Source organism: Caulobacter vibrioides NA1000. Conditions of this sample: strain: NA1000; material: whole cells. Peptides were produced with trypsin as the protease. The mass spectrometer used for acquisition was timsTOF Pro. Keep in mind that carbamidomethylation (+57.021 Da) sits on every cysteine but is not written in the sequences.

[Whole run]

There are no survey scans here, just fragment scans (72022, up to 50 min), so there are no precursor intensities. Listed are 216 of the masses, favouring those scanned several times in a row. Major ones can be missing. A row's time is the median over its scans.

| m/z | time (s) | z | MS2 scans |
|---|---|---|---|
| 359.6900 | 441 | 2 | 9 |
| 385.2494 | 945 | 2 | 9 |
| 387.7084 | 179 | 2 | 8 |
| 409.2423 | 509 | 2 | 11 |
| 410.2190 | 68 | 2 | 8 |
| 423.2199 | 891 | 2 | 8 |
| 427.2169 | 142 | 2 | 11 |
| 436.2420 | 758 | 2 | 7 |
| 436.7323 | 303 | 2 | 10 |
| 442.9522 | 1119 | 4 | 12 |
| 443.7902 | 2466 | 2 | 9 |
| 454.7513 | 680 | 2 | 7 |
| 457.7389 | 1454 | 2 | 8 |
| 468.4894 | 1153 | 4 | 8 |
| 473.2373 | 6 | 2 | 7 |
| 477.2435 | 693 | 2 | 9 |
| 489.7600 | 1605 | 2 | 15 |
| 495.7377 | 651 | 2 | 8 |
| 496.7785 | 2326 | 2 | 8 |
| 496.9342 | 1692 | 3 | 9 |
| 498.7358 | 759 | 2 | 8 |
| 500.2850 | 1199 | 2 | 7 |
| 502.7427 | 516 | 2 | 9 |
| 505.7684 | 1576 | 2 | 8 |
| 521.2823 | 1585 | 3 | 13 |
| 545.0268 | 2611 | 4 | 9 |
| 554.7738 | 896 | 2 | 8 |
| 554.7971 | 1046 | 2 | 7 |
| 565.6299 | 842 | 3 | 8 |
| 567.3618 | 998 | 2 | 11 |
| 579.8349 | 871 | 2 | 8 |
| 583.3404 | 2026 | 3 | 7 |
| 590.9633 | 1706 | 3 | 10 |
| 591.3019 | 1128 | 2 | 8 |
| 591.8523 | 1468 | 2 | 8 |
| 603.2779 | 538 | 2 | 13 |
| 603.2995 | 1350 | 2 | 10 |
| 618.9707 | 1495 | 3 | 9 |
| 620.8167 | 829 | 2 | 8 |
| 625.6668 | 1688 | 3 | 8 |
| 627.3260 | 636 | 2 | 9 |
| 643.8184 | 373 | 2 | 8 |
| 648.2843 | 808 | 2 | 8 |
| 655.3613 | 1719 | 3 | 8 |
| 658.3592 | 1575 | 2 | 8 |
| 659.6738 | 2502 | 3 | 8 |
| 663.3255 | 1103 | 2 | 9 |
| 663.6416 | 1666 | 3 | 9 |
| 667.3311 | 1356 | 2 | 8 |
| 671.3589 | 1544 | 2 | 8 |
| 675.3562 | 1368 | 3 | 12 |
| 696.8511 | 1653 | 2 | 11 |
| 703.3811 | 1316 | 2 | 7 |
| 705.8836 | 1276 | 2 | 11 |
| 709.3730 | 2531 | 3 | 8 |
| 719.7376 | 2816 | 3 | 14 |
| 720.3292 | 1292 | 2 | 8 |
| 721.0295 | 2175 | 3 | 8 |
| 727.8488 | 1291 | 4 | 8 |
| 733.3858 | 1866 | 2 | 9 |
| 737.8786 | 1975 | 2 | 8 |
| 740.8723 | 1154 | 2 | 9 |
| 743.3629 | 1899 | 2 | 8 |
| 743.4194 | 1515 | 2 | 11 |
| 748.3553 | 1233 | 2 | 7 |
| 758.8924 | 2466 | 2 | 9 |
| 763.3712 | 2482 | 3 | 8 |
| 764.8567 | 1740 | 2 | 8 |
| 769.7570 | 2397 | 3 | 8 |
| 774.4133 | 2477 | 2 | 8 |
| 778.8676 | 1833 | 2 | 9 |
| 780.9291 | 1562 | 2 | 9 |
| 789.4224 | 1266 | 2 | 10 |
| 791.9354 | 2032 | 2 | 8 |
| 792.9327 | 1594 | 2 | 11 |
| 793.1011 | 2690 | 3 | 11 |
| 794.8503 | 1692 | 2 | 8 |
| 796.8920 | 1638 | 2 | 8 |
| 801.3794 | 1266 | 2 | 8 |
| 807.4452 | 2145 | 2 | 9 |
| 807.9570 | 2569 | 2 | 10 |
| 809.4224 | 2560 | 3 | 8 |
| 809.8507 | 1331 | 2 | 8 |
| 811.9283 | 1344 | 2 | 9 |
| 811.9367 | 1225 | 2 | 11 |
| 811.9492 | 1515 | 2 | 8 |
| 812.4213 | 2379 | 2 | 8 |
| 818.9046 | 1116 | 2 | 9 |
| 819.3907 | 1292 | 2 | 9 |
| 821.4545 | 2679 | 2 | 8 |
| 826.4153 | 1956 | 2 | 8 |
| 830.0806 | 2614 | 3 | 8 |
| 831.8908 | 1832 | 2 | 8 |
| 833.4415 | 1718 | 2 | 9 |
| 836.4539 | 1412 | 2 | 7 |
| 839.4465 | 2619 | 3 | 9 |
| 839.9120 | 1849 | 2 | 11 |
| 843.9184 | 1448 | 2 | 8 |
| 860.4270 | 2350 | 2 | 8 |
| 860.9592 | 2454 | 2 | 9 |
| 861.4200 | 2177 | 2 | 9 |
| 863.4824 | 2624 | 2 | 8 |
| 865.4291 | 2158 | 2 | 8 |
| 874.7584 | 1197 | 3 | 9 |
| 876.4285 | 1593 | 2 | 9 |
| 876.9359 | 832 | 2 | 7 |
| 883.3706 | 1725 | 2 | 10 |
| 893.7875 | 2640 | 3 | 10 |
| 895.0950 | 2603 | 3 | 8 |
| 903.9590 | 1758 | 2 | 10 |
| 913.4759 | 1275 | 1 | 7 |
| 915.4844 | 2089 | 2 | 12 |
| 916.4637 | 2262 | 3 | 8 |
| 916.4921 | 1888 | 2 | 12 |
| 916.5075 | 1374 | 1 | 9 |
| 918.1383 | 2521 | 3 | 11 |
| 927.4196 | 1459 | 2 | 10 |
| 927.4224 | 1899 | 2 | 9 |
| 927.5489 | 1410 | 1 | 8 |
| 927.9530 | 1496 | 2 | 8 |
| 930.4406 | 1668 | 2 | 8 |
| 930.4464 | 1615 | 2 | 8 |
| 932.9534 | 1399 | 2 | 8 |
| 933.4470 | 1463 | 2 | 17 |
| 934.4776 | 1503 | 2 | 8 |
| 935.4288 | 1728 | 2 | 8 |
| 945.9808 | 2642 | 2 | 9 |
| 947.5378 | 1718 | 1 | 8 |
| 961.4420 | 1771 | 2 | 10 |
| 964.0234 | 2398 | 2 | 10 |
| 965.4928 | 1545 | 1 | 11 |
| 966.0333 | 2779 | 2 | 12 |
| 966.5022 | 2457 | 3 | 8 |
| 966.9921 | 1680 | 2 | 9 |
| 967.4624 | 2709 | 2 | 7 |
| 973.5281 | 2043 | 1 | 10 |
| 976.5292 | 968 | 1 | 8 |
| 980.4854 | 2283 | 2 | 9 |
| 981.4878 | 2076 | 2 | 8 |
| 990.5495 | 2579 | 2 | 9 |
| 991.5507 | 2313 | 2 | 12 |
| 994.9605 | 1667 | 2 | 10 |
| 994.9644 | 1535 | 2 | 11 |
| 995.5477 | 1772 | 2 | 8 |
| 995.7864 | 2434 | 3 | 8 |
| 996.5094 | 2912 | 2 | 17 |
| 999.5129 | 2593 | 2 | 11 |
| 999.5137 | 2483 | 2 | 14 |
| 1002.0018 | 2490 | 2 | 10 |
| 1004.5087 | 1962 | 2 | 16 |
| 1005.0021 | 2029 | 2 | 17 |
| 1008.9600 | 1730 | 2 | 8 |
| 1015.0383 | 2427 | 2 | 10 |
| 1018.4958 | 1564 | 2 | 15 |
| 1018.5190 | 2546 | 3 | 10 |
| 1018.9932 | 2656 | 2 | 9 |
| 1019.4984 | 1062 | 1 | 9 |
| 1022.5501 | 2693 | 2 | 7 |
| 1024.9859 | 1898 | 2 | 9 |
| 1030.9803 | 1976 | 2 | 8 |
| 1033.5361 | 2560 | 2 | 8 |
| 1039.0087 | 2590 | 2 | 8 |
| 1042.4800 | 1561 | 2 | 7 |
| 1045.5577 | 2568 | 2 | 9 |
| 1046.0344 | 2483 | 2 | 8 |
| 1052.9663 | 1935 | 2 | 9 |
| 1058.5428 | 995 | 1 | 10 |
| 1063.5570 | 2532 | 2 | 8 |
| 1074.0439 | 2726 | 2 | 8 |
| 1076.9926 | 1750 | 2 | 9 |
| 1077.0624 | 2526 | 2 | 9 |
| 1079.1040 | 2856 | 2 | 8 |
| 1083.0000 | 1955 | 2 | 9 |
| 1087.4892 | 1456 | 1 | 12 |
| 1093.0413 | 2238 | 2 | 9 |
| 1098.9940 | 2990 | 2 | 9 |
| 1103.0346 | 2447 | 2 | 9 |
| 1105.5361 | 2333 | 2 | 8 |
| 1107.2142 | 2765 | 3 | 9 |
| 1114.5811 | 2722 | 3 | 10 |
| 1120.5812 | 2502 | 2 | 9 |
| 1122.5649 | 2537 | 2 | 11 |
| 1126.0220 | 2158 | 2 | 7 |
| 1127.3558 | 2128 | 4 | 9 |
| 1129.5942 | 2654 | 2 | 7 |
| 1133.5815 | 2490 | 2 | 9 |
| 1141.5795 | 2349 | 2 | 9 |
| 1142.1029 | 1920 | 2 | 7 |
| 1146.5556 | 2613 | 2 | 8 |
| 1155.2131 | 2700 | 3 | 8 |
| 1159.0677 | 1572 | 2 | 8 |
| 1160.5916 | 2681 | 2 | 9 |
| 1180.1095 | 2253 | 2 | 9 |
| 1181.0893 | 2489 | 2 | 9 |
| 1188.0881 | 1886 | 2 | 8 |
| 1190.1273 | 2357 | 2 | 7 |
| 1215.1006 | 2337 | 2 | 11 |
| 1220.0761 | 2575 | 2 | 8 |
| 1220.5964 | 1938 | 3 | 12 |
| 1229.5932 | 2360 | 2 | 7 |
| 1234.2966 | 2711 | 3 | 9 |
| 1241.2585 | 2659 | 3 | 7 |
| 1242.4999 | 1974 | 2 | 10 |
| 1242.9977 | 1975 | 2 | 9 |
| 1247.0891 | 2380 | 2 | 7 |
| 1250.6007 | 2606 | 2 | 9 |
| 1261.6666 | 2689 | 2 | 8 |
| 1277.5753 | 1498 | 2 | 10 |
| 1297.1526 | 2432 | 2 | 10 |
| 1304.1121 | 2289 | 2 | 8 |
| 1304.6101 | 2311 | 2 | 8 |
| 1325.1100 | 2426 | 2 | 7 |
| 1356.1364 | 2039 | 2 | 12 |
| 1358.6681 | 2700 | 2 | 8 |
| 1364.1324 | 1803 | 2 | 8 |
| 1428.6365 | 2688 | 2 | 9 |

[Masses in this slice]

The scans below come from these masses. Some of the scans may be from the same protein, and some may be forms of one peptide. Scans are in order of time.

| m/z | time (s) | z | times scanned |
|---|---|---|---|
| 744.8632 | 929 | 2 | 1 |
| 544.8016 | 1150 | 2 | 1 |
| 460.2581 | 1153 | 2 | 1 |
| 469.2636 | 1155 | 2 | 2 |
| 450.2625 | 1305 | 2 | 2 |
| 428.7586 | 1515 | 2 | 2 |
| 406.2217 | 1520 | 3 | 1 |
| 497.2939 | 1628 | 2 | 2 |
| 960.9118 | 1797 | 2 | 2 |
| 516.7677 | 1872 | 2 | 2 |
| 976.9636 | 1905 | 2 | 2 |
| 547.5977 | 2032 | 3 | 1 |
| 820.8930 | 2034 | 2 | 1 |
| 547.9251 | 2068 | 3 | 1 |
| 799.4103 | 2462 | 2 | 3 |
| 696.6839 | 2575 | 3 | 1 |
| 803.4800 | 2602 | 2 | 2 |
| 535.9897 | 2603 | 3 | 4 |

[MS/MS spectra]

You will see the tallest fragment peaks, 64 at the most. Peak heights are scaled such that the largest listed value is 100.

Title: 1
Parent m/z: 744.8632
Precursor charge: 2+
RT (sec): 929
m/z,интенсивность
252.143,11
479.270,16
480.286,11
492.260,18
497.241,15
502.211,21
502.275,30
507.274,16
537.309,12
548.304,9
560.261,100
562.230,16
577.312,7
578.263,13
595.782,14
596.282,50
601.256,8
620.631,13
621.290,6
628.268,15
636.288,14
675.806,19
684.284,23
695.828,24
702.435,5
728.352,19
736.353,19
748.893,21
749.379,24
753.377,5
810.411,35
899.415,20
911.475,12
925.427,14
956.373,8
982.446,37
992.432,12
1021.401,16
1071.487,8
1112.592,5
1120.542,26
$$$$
Putative peptide: VQAAHGDGYVGGTTR
Estimated confidence: 99%
Lower-ranked matches: none
Source protein: Membrane-bound glycosyl hydrolase (CCNA_02633, A0A0H3CA98)
Identified fragments: 479.270: a5, 507.274: b5, 560.261: y11++, 595.782: y12++, 736.353: precursor-NH3++, 753.377: y7, 810.411: y8, 899.415: b9, 925.427: y9, 982.446: y10

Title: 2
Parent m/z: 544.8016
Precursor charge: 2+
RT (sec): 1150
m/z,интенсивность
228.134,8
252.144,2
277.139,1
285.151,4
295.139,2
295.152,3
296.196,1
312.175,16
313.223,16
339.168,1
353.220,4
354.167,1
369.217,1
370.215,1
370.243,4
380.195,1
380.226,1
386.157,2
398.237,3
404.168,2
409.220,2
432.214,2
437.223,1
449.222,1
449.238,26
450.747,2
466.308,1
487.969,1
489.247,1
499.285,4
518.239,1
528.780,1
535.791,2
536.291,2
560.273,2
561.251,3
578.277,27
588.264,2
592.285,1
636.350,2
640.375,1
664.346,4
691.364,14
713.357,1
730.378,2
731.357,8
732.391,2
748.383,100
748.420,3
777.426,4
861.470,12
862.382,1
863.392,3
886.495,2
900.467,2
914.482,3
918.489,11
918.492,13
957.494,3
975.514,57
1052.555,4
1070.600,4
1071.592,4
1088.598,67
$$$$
Putative peptide: LGGIGLEHHR
Estimated confidence: 99%
Lower-ranked matches: none
Source protein: M61 glycyl aminopeptidase (CCNA_03146, A0A0H3CCH2)
Identified fragments: 228.134: b3, 295.152: y2-NH3, 312.175: y2, 370.243: a5, 380.195: LEH internal, 380.226: b5-H2O, 386.157: EHH-H2O internal, 398.237: b5, 404.168: EHH internal, 432.214: y3-NH3, 449.238: y3, 450.747: y8-H2O++, 535.791: precursor-H2O++, 536.291: precursor-NH3++, 560.273: y4-H2O, 561.251: y4-NH3, 578.277: y4, 640.375: b7, 691.364: y5, 730.378: y6-H2O, 731.357: y6-NH3, 748.383: y6, 777.426: b8, 861.470: y7, 886.495: a9, 914.482: b9, 918.489: y8, 957.494: y9-H2O, 975.514: y9, 1088.598: precursor

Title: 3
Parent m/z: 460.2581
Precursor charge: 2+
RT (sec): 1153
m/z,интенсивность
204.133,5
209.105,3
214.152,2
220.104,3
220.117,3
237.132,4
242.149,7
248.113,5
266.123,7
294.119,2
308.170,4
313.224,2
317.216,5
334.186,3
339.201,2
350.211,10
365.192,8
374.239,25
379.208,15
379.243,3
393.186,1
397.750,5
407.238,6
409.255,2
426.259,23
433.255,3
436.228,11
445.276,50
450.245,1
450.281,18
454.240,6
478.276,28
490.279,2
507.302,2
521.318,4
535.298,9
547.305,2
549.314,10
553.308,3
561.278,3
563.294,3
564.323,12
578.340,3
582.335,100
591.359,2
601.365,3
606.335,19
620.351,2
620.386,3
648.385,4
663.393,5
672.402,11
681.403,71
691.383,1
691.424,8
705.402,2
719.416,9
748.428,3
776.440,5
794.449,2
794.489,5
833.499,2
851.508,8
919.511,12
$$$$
Putative peptide: no confident match

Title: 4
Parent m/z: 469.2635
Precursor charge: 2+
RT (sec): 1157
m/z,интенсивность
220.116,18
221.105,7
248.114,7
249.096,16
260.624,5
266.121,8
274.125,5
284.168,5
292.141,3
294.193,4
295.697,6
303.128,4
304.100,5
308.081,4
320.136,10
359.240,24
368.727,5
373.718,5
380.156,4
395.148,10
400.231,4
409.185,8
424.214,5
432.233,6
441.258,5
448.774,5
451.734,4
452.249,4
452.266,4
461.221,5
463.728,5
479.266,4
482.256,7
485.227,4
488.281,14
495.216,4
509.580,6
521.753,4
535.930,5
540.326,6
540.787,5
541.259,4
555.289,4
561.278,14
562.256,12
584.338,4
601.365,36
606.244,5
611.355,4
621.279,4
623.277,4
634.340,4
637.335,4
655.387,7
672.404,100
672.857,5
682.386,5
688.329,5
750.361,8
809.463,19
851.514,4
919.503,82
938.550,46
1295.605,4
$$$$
Putative peptide: QHALELAR
Estimated confidence: 99%
Lower-ranked matches: none
Source protein: Short-chain alcohol dehydrogenase (CCNA_02178, A0A0H3C9R0)
Identified fragments: 248.114: b2-H2O, 249.096: b2-NH3, 266.121: b2, 320.136: b3-NH3, 359.240: y3, 432.233: b4-H2O, 488.281: y4, 561.278: b5-H2O, 562.256: b5-NH3, 584.338: y5-NH3, 601.365: y5, 672.404: y6, 809.463: y7

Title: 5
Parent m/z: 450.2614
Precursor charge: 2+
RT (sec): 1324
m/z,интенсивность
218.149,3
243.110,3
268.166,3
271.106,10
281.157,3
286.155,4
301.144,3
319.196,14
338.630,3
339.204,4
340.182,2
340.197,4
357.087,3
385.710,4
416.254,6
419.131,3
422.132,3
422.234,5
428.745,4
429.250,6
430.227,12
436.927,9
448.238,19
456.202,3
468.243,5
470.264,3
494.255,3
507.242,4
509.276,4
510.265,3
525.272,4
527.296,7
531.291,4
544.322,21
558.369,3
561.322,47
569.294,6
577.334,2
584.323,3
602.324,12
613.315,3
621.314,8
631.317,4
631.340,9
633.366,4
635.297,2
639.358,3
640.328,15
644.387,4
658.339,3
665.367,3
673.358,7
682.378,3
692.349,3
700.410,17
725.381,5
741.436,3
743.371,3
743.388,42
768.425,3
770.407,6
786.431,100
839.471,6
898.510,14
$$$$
Putative peptide: LAT(-h2o)ALETAK
Estimated confidence: 85%
Lower-ranked matches: none
Source protein: M61 glycyl aminopeptidase (CCNA_03146, A0A0H3CCH2)
Identified fragments: 218.149: y2, 268.166: b3, 319.196: y3, 339.204: b4, 430.227: y4-H2O, 448.238: y4, 561.322: y5, 682.378: b7, 768.425: y8-H2O, 786.431: y8

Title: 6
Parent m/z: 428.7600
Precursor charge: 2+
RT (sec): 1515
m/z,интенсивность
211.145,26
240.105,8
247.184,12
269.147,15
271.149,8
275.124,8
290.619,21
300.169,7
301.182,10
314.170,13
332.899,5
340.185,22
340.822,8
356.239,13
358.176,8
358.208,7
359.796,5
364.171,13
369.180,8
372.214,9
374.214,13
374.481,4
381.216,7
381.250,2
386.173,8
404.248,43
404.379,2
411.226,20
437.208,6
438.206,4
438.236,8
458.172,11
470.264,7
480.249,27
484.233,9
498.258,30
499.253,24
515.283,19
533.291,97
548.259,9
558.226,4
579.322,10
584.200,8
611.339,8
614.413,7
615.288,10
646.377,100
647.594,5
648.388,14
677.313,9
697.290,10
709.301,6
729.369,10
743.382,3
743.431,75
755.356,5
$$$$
Putative peptide: IPIEASVK
Estimated confidence: 99%
Lower-ranked matches: none
Source protein: M61 glycyl aminopeptidase (CCNA_03146, A0A0H3CCH2)
Identified fragments: 211.145: b2, 314.170: IEA internal, 340.185: PIE internal, 372.214: y7++, 404.248: y4, 411.226: PIEA internal, 498.258: PIEAS internal, 515.283: y5-H2O, 533.291: y5, 611.339: b6, 646.377: y6, 743.431: y7

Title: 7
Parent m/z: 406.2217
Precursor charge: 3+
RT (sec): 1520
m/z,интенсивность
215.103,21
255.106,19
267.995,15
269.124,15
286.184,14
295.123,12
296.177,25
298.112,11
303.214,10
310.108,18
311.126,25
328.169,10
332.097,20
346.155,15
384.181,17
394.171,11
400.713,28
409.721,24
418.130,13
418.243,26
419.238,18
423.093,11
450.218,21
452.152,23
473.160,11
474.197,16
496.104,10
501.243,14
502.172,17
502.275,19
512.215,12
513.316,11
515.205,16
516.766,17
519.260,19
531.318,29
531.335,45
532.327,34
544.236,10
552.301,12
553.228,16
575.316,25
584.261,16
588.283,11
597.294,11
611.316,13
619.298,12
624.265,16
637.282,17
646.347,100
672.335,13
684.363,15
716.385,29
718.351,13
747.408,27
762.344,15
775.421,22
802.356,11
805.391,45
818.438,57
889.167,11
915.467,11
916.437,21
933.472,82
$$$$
Putative peptide: LAVDATDLDRK
Estimated confidence: 99%
Lower-ranked matches: none
Source protein: M61 glycyl aminopeptidase (CCNA_03146, A0A0H3CCH2)
Identified fragments: 286.184: y2-NH3, 303.214: y2, 400.713: y7-H2O++, 409.721: y7++, 418.243: y3, 513.316: y4-H2O, 516.766: y9++, 531.318: y4, 646.347: y5, 747.408: y6, 818.438: y7, 915.467: y8-H2O, 916.437: y8-NH3, 933.472: y8

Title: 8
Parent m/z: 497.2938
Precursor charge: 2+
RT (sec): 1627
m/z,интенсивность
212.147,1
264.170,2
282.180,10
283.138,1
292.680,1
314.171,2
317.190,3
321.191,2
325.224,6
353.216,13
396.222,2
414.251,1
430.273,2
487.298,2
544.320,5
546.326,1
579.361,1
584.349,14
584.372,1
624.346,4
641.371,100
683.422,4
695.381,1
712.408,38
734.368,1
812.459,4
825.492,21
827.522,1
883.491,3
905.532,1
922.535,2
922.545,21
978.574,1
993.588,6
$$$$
Putative peptide: APLAPNIAAR
Estimated confidence: 80%
Lower-ranked matches: APLAPNLAAR, probability 20%
Mass alone cannot separate the I and L versions.
Source protein: ATP-dependent dethiobiotin synthetase BioD (bioD, B8GVE1)
Identified fragments, taking the likeliest candidate: 264.170: b3-H2O, 282.180: b3, 283.138: APN internal, 317.190: y3, 321.191: y6++, 325.224: a4, 353.216: b4, 396.222: LAPN internal, 430.273: y4, 544.320: y5, 624.346: y6-NH3, 641.371: y6, 695.381: y7-NH3, 712.408: y7, 825.492: y8, 922.545: y9

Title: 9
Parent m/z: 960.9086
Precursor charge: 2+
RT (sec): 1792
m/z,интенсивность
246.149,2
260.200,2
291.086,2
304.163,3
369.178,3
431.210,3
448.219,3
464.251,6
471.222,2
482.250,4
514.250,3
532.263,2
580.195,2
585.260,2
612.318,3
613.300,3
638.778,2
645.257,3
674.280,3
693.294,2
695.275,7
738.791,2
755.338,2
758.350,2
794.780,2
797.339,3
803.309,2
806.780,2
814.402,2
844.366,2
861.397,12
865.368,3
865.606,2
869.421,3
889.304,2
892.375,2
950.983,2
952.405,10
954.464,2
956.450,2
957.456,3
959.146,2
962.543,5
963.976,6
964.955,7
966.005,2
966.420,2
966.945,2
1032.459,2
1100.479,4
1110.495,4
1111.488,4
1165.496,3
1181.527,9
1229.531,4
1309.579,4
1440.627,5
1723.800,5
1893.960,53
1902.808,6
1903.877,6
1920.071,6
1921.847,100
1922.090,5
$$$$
Putative peptide: LSETTCEACNSYNMLK
Estimated confidence: 90%
Lower-ranked matches: none
Source protein: Membrane-bound glycosyl hydrolase (CCNA_02633, A0A0H3CA98)
Identified fragments: 260.200: y2, 431.210: b4, 514.250: b5-H2O, 532.263: b5, 674.280: b6-H2O, 695.275: y11++, 803.309: b7-H2O, 869.421: y7, 892.375: b8, 952.405: precursor-NH3++, 1100.479: y9, 1229.531: y10
Likely interfering peptide: EAPAIMQASGASCTVSDAR [z=2] - 369.178: b4, 448.219: y4, 613.300: b6, 956.450: b10, 1181.527: y12, 1309.579: y13, 1440.627: y14

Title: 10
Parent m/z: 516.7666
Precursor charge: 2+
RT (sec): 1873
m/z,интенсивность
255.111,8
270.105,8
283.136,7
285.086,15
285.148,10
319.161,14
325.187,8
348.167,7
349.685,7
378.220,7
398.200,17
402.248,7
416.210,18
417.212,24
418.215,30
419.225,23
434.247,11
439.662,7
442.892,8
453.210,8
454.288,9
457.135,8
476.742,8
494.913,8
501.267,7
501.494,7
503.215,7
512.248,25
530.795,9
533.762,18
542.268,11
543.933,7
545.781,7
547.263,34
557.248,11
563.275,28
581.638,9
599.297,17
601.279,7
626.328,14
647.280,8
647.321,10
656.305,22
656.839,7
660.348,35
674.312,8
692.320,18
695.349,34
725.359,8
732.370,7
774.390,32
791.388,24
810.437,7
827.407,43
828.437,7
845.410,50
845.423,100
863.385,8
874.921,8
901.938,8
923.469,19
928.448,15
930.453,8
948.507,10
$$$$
Putative peptide: not identified

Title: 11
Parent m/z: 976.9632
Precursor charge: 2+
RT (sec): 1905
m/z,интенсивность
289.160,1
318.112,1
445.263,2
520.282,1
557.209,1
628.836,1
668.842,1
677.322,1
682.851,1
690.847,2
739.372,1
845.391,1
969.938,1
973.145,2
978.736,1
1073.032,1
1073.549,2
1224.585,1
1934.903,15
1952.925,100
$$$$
Putative peptide: QQAMDSIAATAAAYDNRR
Estimated confidence: 60%
Lower-ranked matches: none
Source protein: M61 glycyl aminopeptidase (CCNA_03146, A0A0H3CCH2), if the peptide is right
Identified fragments: 445.263: y3, 557.209: b5-NH3, 845.391: b8, 1952.925: precursor

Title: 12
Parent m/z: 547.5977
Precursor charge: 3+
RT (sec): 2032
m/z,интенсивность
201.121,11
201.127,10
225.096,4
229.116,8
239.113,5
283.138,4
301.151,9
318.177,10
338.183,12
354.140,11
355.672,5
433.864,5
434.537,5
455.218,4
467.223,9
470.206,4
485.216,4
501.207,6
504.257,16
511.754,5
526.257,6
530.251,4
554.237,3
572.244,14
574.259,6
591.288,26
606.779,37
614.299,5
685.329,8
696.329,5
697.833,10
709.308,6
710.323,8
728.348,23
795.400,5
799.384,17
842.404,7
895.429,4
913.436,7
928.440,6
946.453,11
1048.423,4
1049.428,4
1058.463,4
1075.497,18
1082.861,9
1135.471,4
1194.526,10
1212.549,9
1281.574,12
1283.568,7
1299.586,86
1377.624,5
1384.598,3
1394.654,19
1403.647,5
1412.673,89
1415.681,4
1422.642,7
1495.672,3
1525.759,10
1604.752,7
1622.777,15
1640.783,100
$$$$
Putative peptide: DLLSHEFAHSWNGK
Estimated confidence: 99%
Lower-ranked matches: none
Source protein: M61 glycyl aminopeptidase (CCNA_03146, A0A0H3CCH2)
Identified fragments: 201.121: a2, 225.096: SH internal, 229.116: b2, 301.151: y3-NH3, 318.177: y3, 338.183: LSH internal, 354.140: SHE internal, 355.672: y6-H2O++, 433.864: y11+++, 467.223: LSHE internal, 485.216: HEFA internal, 501.207: SHEF internal, 504.257: y4, 574.259: y5-NH3, 591.288: y5, 606.779: y10++, 697.833: y12-H2O++, 728.348: y6, 799.384: y7, 842.404: b7, 895.429: b8-H2O, 913.436: b8, 928.440: y8-H2O, 946.453: y8, 1058.463: y9-NH3, 1075.497: y9, 1212.549: y10, 1281.574: y11-H2O, 1299.586: y11, 1394.654: y12-H2O, 1412.673: y12, 1525.759: y13, 1640.783: precursor

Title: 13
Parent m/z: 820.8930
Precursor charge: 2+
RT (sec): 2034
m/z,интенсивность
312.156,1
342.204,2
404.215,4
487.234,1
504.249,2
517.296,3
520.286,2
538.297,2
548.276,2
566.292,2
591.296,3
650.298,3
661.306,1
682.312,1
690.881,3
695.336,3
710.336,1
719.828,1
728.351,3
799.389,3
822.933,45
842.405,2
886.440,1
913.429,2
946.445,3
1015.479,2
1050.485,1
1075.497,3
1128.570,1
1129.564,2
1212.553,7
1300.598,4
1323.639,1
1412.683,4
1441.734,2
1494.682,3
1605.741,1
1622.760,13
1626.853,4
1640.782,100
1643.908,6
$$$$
Same neutral mass as scan 12, at another charge and at about the same time. Recurring here: that scan's y4, y5, y6, y7, y8, y9, y10 and y12.
Putative peptide: DLLSHEFAHSWNGK
Estimated confidence: 99%
Lower-ranked matches: none
Source protein: M61 glycyl aminopeptidase (CCNA_03146, A0A0H3CCH2)
Identified fragments: 342.204: b3, 487.234: y4-NH3, 504.249: y4, 538.297: a5, 548.276: b5-H2O, 566.292: b5, 591.296: y5, 650.298: y11++, 695.336: b6, 710.336: y6-H2O, 728.351: y6, 799.389: y7, 842.405: b7, 913.429: b8, 946.445: y8, 1050.485: b9, 1075.497: y9, 1212.553: y10, 1412.683: y12, 1494.682: b13, 1640.782: precursor

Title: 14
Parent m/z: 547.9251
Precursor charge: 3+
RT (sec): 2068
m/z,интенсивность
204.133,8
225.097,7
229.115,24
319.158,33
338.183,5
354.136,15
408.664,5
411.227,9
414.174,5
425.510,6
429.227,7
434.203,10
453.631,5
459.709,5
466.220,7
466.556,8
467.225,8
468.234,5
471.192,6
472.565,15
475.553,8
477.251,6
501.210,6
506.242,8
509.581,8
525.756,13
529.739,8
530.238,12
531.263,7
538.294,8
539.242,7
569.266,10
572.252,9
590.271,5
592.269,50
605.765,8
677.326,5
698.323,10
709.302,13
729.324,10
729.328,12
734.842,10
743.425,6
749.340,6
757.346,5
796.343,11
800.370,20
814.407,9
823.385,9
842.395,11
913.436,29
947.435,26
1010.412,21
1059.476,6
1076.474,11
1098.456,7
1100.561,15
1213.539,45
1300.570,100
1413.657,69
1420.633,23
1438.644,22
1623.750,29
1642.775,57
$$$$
Against scan 13, the neutral mass is about 0.98 Da heavier. Shared peaks include that scan's b7 and b8. Shifted by that mass: scan 13's y5 to 592.269, y6 to 729.328, y7 to 800.370, y8 to 947.435, y9 to 1076.474.
Putative peptide: DLLSHEFAHSWN(deam)GK
Estimated confidence: 98%
Lower-ranked matches: none
Source protein: M61 glycyl aminopeptidase (CCNA_03146, A0A0H3CCH2)
Identified fragments: 204.133: y2, 225.097: SH internal, 229.115: b2, 319.158: y3, 338.183: LSH internal, 354.136: SHE internal, 411.227: b4-H2O, 414.174: HEF internal, 429.227: b4, 467.225: LSHE internal, 501.210: SHEF internal, 509.581: y13+++, 525.756: b9++, 529.739: y9-H2O++, 530.238: y9-NH3++, 569.266: b10++, 592.269: y5, 677.326: b6-H2O, 698.323: y12-H2O++, 729.328: y6, 800.370: y7, 814.407: a7, 842.395: b7, 913.436: b8, 947.435: y8, 1076.474: y9, 1213.539: y10, 1300.570: y11, 1413.657: y12, 1420.633: b12-H2O, 1438.644: b12

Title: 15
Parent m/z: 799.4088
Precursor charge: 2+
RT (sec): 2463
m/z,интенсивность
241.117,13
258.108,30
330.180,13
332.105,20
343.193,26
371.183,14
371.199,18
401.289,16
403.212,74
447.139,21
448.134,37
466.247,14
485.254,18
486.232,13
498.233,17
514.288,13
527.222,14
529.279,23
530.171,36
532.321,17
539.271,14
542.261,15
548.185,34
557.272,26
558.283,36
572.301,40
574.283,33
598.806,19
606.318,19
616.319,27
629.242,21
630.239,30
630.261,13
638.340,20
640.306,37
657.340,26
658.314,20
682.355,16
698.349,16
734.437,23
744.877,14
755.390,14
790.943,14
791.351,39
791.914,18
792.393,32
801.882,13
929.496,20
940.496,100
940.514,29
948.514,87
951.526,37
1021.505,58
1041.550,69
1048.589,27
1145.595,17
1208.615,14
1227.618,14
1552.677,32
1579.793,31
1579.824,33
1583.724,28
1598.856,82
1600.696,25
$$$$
Putative peptide: AADLWTPNLNVPMR
Estimated confidence: 45%
Lower-ranked matches: AADIWTPNLNVPMR, probability 45%
Mass alone cannot separate the I and L versions.
Source protein: M61 glycyl aminopeptidase (CCNA_03146, A0A0H3CCH2)
Identified fragments, taking the likeliest candidate: 258.108: b3, 371.199: b4, 403.212: y3, 485.254: y4-NH3, 486.232: ADLW internal, 529.279: a5, 539.271: b5-H2O, 557.272: b5, 616.319: y5, 640.306: b6-H2O, 658.314: b6, 755.390: y13-NH3++, 940.496: y8, 1041.550: y9, 1227.618: y10

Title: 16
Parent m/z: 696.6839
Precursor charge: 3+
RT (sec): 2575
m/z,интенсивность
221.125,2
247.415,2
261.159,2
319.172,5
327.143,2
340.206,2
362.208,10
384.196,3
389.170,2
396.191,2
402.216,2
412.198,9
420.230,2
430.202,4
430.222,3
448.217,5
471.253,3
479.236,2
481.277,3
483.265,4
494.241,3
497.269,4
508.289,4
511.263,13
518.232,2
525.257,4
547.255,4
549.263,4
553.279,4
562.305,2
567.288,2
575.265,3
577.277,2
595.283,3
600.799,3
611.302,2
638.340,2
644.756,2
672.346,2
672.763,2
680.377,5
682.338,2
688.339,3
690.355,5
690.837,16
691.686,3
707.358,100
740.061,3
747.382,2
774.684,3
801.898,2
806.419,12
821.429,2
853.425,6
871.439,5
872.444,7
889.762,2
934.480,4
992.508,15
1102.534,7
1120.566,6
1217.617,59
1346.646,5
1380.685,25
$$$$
Putative peptide: AGAFTFLYPQWVPGGHSPR
Estimated confidence: 99%
Lower-ranked matches: none
Source protein: M61 glycyl aminopeptidase (CCNA_03146, A0A0H3CCH2)
Identified fragments: 261.159: FL internal, 362.208: TFL internal, 396.191: FTF internal, 412.198: PQW internal, 430.202: b5-H2O, 448.217: b5, 479.236: y4-NH3, 511.263: PQWV internal, 553.279: y5, 567.288: a6, 577.277: b6-H2O, 595.283: b6, 600.799: y11-NH3++, 682.338: y12-NH3++, 690.355: b7-H2O, 690.837: y12++, 707.358: y7, 747.382: y13++, 806.419: y8, 853.425: b8-H2O, 871.439: b8, 992.508: y9, 1102.534: y10-H2O, 1120.566: y10, 1217.617: y11, 1380.685: y12

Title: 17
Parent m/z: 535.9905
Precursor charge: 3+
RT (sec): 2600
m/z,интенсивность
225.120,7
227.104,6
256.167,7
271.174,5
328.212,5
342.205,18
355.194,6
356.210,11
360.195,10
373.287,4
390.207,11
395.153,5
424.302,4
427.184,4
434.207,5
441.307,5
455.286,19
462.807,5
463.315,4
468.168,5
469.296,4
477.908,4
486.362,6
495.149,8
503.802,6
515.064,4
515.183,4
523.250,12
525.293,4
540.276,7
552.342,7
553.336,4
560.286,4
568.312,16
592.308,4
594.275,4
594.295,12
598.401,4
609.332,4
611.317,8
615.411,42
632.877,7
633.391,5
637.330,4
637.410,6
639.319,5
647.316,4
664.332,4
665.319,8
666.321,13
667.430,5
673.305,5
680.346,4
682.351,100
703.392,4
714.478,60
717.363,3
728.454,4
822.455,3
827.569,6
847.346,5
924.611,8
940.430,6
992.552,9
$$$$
Putative peptide: AAAKPENPLVELLIK
Estimated confidence: 99%
Lower-ranked matches: none
Source protein: M61 glycyl aminopeptidase (CCNA_03146, A0A0H3CCH2)
Identified fragments: 227.104: PE internal, 342.205: LVE internal, 373.287: y3, 390.207: b8++, 455.286: LVEL internal, 462.807: y8++, 486.362: y4, 552.342: PLVEL internal, 568.312: b6, 615.411: y5, 632.877: y11++, 664.332: b7-H2O, 665.319: b7-NH3, 682.351: b7, 714.478: y6, 827.569: y7, 924.611: y8

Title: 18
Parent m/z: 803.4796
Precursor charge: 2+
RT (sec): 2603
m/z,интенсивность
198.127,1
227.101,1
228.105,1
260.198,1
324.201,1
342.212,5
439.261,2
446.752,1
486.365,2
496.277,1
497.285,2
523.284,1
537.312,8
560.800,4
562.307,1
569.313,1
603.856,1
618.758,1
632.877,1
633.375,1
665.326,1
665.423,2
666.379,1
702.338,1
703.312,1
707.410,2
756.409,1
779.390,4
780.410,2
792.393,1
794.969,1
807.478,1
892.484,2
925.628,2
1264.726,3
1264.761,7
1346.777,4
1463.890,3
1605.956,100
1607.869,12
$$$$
Putative peptide: AAAKPENPLVELLIK
Estimated confidence: 99%
Lower-ranked matches: none
Source protein: M61 glycyl aminopeptidase (CCNA_03146, A0A0H3CCH2)
Identified fragments: 260.198: y2, 324.201: b4-H2O, 342.212: b4, 439.261: b5, 446.752: b9++, 486.365: y4, 496.277: b10++, 560.800: b11++, 632.877: y11++, 633.375: y11++ M+1, 665.326: b7-NH3, 665.423: PLVELL internal, 779.390: b8, 794.969: precursor-NH3++, 892.484: b9, 1264.761: y11, 1346.777: b13, 1463.890: y13, 1605.956: precursor

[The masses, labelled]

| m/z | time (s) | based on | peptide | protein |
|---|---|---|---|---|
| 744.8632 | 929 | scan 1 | VQAAHGDGYVGGTTR | Membrane-bound glycosyl hydrolase (A0A0H3CA98) |
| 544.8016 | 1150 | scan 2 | LGGIGLEHHR | M61 glycyl aminopeptidase (A0A0H3CCH2) |
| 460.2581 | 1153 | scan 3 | unknown | - |
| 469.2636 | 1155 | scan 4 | QHALELAR | Short-chain alcohol dehydrogenase (A0A0H3C9R0) |
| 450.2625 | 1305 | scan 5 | LAT(-h2o)ALETAK | M61 glycyl aminopeptidase (A0A0H3CCH2) |
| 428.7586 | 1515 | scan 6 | IPIEASVK | M61 glycyl aminopeptidase (A0A0H3CCH2) |
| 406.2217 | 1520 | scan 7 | LAVDATDLDRK | M61 glycyl aminopeptidase (A0A0H3CCH2) |
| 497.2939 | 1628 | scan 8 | APLAPNIAAR (I or L uncertain) | bioD |
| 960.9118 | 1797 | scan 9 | LSETTCEACNSYNMLK | Membrane-bound glycosyl hydrolase (A0A0H3CA98) |
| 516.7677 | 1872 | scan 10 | unknown | - |
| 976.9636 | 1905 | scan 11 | QQAMDSIAATAAAYDNRR (uncertain) | M61 glycyl aminopeptidase (A0A0H3CCH2), if the peptide is right |
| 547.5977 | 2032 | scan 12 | DLLSHEFAHSWNGK | M61 glycyl aminopeptidase (A0A0H3CCH2) |
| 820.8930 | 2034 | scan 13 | DLLSHEFAHSWNGK | M61 glycyl aminopeptidase (A0A0H3CCH2) |
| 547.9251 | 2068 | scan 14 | DLLSHEFAHSWN(deam)GK | M61 glycyl aminopeptidase (A0A0H3CCH2) |
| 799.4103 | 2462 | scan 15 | AADLWTPNLNVPMR (I or L uncertain) | M61 glycyl aminopeptidase (A0A0H3CCH2) |
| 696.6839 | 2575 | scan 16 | AGAFTFLYPQWVPGGHSPR | M61 glycyl aminopeptidase (A0A0H3CCH2) |
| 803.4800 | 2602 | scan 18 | AAAKPENPLVELLIK | M61 glycyl aminopeptidase (A0A0H3CCH2) |
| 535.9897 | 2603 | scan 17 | AAAKPENPLVELLIK | M61 glycyl aminopeptidase (A0A0H3CCH2) |

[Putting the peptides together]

- Scans 1 and 9: 2 peptides of Membrane-bound glycosyl hydrolase (CCNA_02633, A0A0H3CA98). These scans cover residues 143-157 and 352-367 of its 786 residues.
- Scans 2, 5, 6, 7, 12, 13, 14, 15, 16, 17 and 18: 8 peptides of M61 glycyl aminopeptidase (CCNA_03146, A0A0H3CCH2). These scans cover residues 59-69, 82-100, 184-191, 198-206, 297-306, 328-341, 345-358 and 600-614 of its 653 residues. Scan 11 may belong here too.